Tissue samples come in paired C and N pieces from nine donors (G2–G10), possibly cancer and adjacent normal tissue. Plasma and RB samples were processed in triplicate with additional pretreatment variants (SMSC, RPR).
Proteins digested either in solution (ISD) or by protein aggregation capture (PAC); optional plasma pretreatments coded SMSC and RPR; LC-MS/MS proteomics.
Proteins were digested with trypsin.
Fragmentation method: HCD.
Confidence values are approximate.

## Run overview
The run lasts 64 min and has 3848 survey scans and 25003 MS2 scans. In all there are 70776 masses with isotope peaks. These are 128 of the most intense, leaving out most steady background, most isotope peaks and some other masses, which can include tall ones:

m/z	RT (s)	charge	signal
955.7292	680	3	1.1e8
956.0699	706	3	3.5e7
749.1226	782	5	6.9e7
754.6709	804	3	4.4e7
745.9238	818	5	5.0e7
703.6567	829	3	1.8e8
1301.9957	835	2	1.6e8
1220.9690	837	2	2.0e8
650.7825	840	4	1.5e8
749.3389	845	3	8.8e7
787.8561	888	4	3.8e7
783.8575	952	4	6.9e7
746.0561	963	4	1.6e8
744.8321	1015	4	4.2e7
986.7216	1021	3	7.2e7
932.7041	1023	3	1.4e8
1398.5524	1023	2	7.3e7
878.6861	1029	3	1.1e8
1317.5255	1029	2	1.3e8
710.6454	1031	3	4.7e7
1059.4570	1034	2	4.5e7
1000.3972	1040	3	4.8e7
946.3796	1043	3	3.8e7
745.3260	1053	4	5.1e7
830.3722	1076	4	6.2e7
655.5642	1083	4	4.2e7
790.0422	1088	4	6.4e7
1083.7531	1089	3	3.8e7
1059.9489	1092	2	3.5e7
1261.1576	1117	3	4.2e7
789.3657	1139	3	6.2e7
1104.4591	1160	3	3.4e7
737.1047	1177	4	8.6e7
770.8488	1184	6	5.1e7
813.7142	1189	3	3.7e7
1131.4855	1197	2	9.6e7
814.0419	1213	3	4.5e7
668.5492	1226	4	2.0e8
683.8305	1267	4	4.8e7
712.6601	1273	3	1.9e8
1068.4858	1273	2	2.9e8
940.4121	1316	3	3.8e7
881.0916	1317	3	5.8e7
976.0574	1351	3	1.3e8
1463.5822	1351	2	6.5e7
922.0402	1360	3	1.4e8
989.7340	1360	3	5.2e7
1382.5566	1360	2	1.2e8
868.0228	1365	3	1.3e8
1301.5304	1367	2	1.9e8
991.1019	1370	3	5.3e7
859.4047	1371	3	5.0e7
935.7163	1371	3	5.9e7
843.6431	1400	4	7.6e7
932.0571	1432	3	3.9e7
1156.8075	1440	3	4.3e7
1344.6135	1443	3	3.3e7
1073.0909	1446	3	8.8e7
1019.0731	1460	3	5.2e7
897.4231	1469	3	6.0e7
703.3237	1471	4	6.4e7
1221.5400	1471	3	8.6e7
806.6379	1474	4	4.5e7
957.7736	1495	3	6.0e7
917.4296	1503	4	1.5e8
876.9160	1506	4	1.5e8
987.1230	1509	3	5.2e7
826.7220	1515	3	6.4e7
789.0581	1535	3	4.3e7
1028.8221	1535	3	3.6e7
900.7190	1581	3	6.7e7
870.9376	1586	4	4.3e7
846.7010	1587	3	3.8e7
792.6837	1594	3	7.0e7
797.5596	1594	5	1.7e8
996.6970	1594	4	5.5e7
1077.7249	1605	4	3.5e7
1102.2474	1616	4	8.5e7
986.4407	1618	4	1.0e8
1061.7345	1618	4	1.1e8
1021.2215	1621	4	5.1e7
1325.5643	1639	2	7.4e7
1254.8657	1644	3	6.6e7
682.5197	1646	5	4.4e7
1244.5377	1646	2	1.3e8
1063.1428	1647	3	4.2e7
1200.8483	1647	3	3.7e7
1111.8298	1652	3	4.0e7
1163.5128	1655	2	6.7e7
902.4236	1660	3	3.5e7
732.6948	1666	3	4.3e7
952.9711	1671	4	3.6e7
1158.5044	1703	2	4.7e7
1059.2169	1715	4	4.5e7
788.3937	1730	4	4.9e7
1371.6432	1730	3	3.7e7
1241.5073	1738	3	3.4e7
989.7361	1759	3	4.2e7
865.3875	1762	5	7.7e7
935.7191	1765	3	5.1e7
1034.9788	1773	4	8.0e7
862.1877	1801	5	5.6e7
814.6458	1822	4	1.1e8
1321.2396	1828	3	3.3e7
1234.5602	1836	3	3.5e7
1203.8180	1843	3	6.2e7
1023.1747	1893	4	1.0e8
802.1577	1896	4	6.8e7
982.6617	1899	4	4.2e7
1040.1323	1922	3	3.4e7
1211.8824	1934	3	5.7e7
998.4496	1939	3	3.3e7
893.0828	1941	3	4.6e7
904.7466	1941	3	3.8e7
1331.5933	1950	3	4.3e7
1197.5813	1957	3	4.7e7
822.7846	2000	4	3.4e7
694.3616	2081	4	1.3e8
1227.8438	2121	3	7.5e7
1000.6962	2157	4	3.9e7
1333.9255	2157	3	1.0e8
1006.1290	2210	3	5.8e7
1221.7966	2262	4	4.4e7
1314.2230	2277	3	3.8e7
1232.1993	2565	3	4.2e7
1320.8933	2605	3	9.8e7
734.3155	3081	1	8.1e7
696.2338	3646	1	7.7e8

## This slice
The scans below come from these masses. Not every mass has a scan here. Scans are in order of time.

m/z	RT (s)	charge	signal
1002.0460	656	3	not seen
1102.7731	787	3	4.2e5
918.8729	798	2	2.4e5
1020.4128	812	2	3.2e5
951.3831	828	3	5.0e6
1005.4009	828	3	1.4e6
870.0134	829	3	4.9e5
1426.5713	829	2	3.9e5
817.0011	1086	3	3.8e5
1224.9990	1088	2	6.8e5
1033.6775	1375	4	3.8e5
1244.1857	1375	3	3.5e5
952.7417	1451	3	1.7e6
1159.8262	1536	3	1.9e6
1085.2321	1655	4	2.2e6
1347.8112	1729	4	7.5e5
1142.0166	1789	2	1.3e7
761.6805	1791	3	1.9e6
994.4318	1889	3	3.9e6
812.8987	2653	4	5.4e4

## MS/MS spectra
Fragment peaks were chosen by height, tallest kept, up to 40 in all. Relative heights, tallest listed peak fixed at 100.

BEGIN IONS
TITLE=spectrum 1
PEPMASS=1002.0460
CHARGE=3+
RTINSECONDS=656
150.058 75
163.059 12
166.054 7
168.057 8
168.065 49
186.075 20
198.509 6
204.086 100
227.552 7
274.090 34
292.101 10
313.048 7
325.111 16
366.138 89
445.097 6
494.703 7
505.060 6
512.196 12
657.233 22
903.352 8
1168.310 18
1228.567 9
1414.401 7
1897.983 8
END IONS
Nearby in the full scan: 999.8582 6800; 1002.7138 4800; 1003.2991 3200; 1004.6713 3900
Labelled peaks: no ion series assigned
Proposed sequence: unknown

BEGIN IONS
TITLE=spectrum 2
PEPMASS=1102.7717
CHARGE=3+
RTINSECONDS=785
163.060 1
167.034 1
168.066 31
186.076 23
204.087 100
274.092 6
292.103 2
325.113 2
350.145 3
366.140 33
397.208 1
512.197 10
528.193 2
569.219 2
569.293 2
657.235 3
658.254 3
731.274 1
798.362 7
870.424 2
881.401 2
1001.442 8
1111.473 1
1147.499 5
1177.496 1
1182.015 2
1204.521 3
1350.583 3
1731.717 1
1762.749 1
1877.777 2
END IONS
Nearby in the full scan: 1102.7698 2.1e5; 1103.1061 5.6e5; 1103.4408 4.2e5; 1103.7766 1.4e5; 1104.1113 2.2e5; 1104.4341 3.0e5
Labelled peaks: y3 +SYK 397.208, y5 +TA 569.293, ox HexNAc-2H2O 168.066, ox HexNAc-H2O 186.076, ox HexNAc 204.087, ox NeuAc-H2O 274.092, ox NeuAc 292.103, ox HexHexNAc 366.140, ox HexHexNAcFuc 512.197, ox Hex2HexNAc 528.193, ox HexHexNAcNeuAc 657.235, Y0 798.362, Y1 1001.442, Y1+Fuc 1147.499, Y2 1204.521, Y2+Fuc 1350.583
Proposed sequence: N[+2506.9202]DTASYK as its M+1 isotope (prob. 0.90)

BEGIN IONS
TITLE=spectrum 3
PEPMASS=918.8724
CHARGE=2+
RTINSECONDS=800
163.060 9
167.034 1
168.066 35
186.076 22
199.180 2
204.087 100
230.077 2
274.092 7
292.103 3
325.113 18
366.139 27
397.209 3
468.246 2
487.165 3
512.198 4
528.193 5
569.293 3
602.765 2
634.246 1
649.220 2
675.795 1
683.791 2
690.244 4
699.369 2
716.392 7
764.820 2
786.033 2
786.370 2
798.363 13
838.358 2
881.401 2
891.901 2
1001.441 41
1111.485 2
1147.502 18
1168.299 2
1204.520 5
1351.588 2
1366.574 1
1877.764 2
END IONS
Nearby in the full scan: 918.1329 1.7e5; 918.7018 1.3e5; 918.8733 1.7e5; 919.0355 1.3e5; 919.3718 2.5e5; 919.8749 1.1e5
Labelled peaks: y3 +SYK 397.209, y4 +A 468.246, y5 +T 569.293, b2 +ND 230.077, b6-H2O 634.246, ox HexNAc-2H2O 168.066, ox HexNAc-H2O 186.076, ox HexNAc 204.087, ox HexHexNAc 366.139, ox HexHexNAcFuc 512.198, ox Hex2HexNAc 528.193, Y2 2+ 602.765, Y2+Fuc 2+ 675.795, Y3 2+ 683.791, Y4 2+ 764.820, Y0 798.363, Y1 1001.441, Y1+Fuc 1147.502, Y2 1204.520, Y3 1366.574
Proposed sequence: NDTASYK with an N-glycan of about 1038 Da, composition not settled (prob. 0.90)

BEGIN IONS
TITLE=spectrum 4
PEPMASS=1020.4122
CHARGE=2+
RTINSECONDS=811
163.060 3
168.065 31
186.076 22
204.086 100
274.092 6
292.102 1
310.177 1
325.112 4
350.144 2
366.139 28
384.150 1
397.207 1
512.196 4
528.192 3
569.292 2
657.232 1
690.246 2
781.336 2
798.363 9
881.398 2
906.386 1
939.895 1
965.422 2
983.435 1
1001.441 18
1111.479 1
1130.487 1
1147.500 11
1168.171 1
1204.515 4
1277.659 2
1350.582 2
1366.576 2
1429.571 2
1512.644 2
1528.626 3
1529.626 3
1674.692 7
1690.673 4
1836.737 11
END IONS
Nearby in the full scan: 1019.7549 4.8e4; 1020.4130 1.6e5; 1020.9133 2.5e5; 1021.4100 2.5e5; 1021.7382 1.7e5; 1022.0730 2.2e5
Labelled peaks: y2 +YK 310.177, y3 +S 397.207, y5 +TA 569.292, b4-H2O 384.150, ox HexNAc-2H2O 168.065, ox HexNAc-H2O 186.076, ox HexNAc 204.086, ox HexHexNAc 366.139, ox HexHexNAcFuc 512.196, ox Hex2HexNAc 528.192, Y0 798.363, Y1 1001.441, Y1+Fuc 1147.500, Y2 1204.515, Y2+Fuc 1350.582, Y3 1366.576, Y4 1528.626, Y5 1690.673, Y4 iso1 1529.626
Proposed sequence: NDTASYK with an N-glycan of about 1241 Da, composition not settled (prob. 0.90)

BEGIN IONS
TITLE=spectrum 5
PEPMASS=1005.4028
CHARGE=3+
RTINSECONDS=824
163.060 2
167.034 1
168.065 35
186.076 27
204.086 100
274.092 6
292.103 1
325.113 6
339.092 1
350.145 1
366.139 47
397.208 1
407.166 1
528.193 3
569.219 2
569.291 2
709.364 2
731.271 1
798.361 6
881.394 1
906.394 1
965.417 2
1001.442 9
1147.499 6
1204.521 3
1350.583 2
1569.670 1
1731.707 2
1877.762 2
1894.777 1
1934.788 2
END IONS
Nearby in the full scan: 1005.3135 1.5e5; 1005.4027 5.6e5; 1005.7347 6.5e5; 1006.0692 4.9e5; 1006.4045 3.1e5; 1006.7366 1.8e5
Labelled peaks: y3 +SYK 397.208, y5 +TA 569.291, ox HexNAc-2H2O 168.065, ox HexNAc-H2O 186.076, ox HexNAc 204.086, ox HexHexNAc 366.139, ox Hex2HexNAc 528.193, Y0 798.361, Y1 1001.442, Y1+Fuc 1147.499, Y2 1204.521, Y2+Fuc 1350.583
Proposed sequence: NDTASYK, glycosylated (about 2216 Da of glycan, composition uncertain) (prob. 0.90)

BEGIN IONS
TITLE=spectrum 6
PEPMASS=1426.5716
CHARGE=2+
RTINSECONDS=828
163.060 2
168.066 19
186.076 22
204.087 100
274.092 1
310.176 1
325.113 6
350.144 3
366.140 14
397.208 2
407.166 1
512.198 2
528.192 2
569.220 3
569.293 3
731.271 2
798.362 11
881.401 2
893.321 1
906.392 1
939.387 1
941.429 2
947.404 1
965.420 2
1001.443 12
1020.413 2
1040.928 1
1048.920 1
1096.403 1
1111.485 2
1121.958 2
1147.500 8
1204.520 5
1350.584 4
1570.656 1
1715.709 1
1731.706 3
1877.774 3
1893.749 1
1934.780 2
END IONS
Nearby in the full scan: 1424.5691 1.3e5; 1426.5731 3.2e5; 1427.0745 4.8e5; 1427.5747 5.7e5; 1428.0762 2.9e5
Labelled peaks: y2 +YK 310.176, y3 +S 397.208, y5 +TA 569.293, ox HexNAc-2H2O 168.066, ox HexNAc-H2O 186.076, ox HexNAc 204.087, ox HexHexNAc 366.140, ox HexHexNAcFuc 512.198, ox Hex2HexNAc 528.192, Y0 798.362, Y1 1001.443, Y1+Fuc 1147.500, Y2 1204.520, Y2+Fuc 1350.584
Proposed sequence: N[+2053.7720]DTASYK (prob. 0.90)

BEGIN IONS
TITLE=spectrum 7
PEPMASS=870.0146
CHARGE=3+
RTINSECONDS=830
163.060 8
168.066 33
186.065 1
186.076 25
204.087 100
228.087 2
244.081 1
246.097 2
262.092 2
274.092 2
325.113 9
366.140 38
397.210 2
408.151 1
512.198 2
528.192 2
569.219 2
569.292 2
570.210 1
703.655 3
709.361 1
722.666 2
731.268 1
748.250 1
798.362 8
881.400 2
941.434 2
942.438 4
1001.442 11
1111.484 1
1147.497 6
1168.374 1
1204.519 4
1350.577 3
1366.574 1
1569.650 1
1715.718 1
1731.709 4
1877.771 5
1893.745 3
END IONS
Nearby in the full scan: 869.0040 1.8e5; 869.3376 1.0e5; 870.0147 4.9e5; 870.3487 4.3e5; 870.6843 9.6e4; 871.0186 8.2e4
Labelled peaks: y3 +SYK 397.210, y5 +TA 569.292, ox HexNAc-2H2O 168.066, ox HexNAc-H2O 186.076, ox HexNAc 204.087, ox HexHexNAc 366.140, ox HexHexNAcFuc 512.198, ox Hex2HexNAc 528.192, Y0 798.362, Y1 1001.442, Y1+Fuc 1147.497, Y2 1204.519, Y2+Fuc 1350.577, Y3 1366.574
Proposed sequence: N[+1809.6661]DTASYK (prob. 0.90)

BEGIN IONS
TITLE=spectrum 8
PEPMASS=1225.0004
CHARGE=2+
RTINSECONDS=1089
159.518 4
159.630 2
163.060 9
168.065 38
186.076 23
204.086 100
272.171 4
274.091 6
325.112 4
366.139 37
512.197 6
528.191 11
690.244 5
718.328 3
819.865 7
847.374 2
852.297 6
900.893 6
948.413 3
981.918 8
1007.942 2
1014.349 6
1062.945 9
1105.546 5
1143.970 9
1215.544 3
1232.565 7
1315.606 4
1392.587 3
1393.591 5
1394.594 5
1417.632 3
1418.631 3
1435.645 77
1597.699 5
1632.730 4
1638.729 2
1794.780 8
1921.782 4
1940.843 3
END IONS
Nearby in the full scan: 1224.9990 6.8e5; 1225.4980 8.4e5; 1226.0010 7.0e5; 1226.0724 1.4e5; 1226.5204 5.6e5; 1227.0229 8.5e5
Labelled peaks: y2 +PR 272.171, y7 847.374, y8 +T 948.413, ox HexNAc-2H2O 168.065, ox HexNAc-H2O 186.076, ox HexNAc 204.086, ox HexHexNAc 366.139, ox Hex2HexNAc 528.191, Y1 2+ 718.328, Y2 2+ 819.865, Y3 2+ 900.893, Y4 2+ 981.918, Y5 2+ 1062.945, Y0 1232.565, Y1 1435.645, Y2 1638.729
Proposed sequence: ANVTSENNMPR with an N-glycan of about 1216 Da, composition not settled (prob. 0.90)

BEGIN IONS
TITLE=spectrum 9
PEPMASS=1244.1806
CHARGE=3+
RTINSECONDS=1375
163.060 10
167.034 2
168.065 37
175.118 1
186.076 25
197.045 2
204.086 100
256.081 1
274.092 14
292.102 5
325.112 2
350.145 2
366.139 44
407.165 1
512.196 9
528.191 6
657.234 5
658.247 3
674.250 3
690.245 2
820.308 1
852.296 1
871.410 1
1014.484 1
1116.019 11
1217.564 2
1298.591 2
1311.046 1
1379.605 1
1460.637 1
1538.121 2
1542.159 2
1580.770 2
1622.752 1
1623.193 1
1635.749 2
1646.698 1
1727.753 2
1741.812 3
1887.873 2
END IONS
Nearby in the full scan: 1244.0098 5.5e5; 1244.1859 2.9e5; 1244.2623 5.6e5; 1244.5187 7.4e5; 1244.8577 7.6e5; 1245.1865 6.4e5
Labelled peaks: no ion series assigned
Proposed sequence: unknown

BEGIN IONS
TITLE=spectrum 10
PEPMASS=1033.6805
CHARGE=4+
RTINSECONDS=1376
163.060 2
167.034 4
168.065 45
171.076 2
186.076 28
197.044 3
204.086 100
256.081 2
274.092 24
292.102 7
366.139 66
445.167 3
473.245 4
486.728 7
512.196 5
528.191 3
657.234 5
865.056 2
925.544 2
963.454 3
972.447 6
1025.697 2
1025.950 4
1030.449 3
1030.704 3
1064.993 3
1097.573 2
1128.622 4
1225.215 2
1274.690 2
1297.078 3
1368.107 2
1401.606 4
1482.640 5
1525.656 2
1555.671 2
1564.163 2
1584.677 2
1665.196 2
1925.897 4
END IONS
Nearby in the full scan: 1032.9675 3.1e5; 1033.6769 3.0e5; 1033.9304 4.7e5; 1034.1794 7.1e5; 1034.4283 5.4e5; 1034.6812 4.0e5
Labelled peaks: no ion series assigned
Proposed sequence: no reliable match

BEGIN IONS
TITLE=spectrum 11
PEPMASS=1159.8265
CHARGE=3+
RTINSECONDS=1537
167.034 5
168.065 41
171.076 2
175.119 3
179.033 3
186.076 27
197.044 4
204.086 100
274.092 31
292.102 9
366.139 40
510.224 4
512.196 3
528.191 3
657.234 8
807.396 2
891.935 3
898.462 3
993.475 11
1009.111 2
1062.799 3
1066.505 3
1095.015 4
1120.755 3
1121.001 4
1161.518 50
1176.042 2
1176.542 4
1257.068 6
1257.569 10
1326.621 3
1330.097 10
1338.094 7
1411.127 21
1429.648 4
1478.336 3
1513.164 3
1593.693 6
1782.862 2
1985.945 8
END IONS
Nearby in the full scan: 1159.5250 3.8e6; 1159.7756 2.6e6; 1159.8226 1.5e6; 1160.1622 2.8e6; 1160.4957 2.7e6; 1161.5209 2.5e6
Labelled peaks: no ion series assigned
Proposed sequence: unidentified

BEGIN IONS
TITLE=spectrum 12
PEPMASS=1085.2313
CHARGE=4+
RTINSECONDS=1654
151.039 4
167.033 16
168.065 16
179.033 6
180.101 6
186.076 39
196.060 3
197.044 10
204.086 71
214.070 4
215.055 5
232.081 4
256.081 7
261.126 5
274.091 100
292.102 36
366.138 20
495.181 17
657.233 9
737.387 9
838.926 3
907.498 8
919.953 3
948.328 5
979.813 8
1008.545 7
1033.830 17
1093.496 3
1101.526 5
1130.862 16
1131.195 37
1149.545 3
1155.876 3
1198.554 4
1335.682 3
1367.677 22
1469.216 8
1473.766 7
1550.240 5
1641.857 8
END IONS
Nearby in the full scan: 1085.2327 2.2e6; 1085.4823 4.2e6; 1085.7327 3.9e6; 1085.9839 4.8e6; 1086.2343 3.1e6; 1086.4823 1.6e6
Labelled peaks: no ion series assigned
Proposed sequence: not identified

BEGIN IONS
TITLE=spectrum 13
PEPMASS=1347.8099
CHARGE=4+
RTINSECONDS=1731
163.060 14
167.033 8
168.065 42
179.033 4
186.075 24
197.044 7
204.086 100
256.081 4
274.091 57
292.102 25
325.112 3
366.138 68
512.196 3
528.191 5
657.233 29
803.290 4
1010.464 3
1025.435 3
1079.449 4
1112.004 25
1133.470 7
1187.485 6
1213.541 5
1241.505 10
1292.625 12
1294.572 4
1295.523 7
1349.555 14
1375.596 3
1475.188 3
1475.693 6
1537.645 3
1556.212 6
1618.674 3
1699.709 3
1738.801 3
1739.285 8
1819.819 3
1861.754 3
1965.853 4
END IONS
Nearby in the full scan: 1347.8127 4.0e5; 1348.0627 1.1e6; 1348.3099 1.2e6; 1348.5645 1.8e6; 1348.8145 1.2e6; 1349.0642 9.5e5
Labelled peaks: no ion series assigned
Proposed sequence: unknown

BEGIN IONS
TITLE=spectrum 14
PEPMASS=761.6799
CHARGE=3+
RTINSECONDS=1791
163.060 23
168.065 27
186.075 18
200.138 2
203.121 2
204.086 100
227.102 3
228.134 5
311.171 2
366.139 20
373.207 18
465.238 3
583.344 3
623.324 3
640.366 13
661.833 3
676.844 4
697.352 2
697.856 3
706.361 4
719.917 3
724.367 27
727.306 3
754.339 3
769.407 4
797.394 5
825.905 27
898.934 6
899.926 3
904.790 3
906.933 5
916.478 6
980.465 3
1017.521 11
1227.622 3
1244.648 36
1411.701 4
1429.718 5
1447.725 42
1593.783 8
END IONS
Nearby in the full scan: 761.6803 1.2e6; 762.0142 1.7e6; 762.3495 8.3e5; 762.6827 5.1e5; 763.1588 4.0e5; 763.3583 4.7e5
Labelled peaks: y3 +PEK 373.207, y5 +PL 583.344, y6 +G 640.366, y7 +E 769.407, y8 +F 916.478, y9 +T 1017.521, b2 +NL 228.134, b3-H2O 311.171, a2 200.138, ox HexNAc-2H2O 168.065, ox HexNAc-H2O 186.075, ox HexNAc 204.086, ox HexHexNAc 366.139, Y1 2+ 724.367, Y1+Fuc 2+ 797.394, Y2 2+ 825.905, Y2+Fuc 2+ 898.934, Y3 2+ 906.933, Y0 1244.648, Y1 1447.725, Y1+Fuc 1593.783, PE internal 227.102
Proposed sequence: N[+1038.3751]LTFEGPLPEK (prob. 0.90)

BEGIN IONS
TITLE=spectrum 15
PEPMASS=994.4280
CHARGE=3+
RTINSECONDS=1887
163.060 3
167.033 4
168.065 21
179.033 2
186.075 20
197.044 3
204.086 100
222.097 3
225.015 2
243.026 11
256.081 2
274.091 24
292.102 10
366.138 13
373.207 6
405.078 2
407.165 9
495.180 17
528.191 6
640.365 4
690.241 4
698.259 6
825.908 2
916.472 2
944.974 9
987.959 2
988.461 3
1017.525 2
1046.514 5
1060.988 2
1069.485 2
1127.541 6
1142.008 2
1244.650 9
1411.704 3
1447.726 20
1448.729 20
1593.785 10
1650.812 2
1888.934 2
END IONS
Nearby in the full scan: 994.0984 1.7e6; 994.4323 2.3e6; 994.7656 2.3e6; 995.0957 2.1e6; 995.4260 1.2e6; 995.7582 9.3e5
Labelled peaks: y3 +PEK 373.207, y6 +GPL 640.365, y8 +FE 916.472, y9 +T 1017.525, ox HexNAc-2H2O 168.065, ox HexNAc-H2O 186.075, ox HexNAc 204.086, ox NeuAc-H2O 274.091, ox NeuAc 292.102, ox HexHexNAc 366.138, ox Hex2HexNAc 528.191, Y2 2+ 825.908, Y4 2+ 987.959, Y0 1244.650, Y1 1447.726, Y1+Fuc 1593.785, Y2 1650.812, Y4 2+ iso1 988.461, Y1 iso1 1448.729
Proposed sequence: N[+1735.6293]LTFEGPLPEK as its M+1 isotope (prob. 0.90)

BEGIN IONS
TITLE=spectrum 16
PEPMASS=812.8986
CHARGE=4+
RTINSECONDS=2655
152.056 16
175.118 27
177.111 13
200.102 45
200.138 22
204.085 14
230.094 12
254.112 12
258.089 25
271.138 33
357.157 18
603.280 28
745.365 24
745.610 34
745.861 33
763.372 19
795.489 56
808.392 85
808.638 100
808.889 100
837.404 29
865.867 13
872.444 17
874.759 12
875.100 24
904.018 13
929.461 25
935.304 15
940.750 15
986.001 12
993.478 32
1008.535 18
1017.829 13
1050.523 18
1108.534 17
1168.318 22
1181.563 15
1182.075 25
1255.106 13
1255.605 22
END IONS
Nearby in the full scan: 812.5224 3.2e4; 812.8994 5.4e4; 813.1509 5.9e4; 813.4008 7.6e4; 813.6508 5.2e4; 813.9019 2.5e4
Labelled peaks: y1 +R 175.118, y7 603.280, y20 2+ 929.461, y21 2+ +L 986.001, y22 2+ +E 1050.523, y24 2+ +FD 1181.563, y25 2+ +F 1255.106, y26 3+ +L 874.759, y29 3+ +PC[+57.0215]V 993.478, y29 4+ 745.365, b2 +QA 200.102, b3 +A 271.138, y17-NH3 2+ 763.372, b3-NH3 254.112, p-H2O 4+ 808.392, p-NH3 4+ 808.638, AK internal 200.138, PC[+57.0215]-CO internal 230.094, PC[+57.0215] internal 258.089, PC[+57.0215]V internal 357.157, y29 4+ iso1 745.610, y29 4+ iso2 745.861, p-NH3 4+ iso1 808.889, y26 3+ iso1 875.100, y25 2+ iso1 1255.605
Proposed sequence: QAAPC[+57.0215]VLFFDELDSIAKARGGNIGDGGGAADR (prob. 0.90)

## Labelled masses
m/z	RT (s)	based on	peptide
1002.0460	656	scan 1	unknown
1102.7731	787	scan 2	N[+2506.9202]DTASYK as its M+1 isotope
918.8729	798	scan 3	NDTASYK carrying about 1038 Da of N-glycan of unsettled composition
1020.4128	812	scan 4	NDTASYK plus an N-glycan near 1241 Da; its composition is open
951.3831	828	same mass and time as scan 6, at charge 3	N[+2053.7720]DTASYK
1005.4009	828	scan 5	NDTASYK plus an N-glycan near 2216 Da; its composition is open
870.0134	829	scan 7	N[+1809.6661]DTASYK
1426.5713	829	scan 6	N[+2053.7720]DTASYK
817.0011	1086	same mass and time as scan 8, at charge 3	ANVTSENNMPR plus an N-glycan near 1216 Da; its composition is open
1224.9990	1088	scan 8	ANVTSENNMPR plus an N-glycan near 1216 Da; its composition is open
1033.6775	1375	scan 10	unknown
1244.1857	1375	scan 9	unknown
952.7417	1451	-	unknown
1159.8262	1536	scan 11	unknown
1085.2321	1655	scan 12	unknown
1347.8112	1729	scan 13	unknown
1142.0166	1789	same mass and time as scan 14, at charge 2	N[+1038.3751]LTFEGPLPEK
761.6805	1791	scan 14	N[+1038.3751]LTFEGPLPEK
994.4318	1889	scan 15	N[+1735.6293]LTFEGPLPEK as its M+1 isotope
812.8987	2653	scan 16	QAAPC[+57.0215]VLFFDELDSIAKARGGNIGDGGGAADR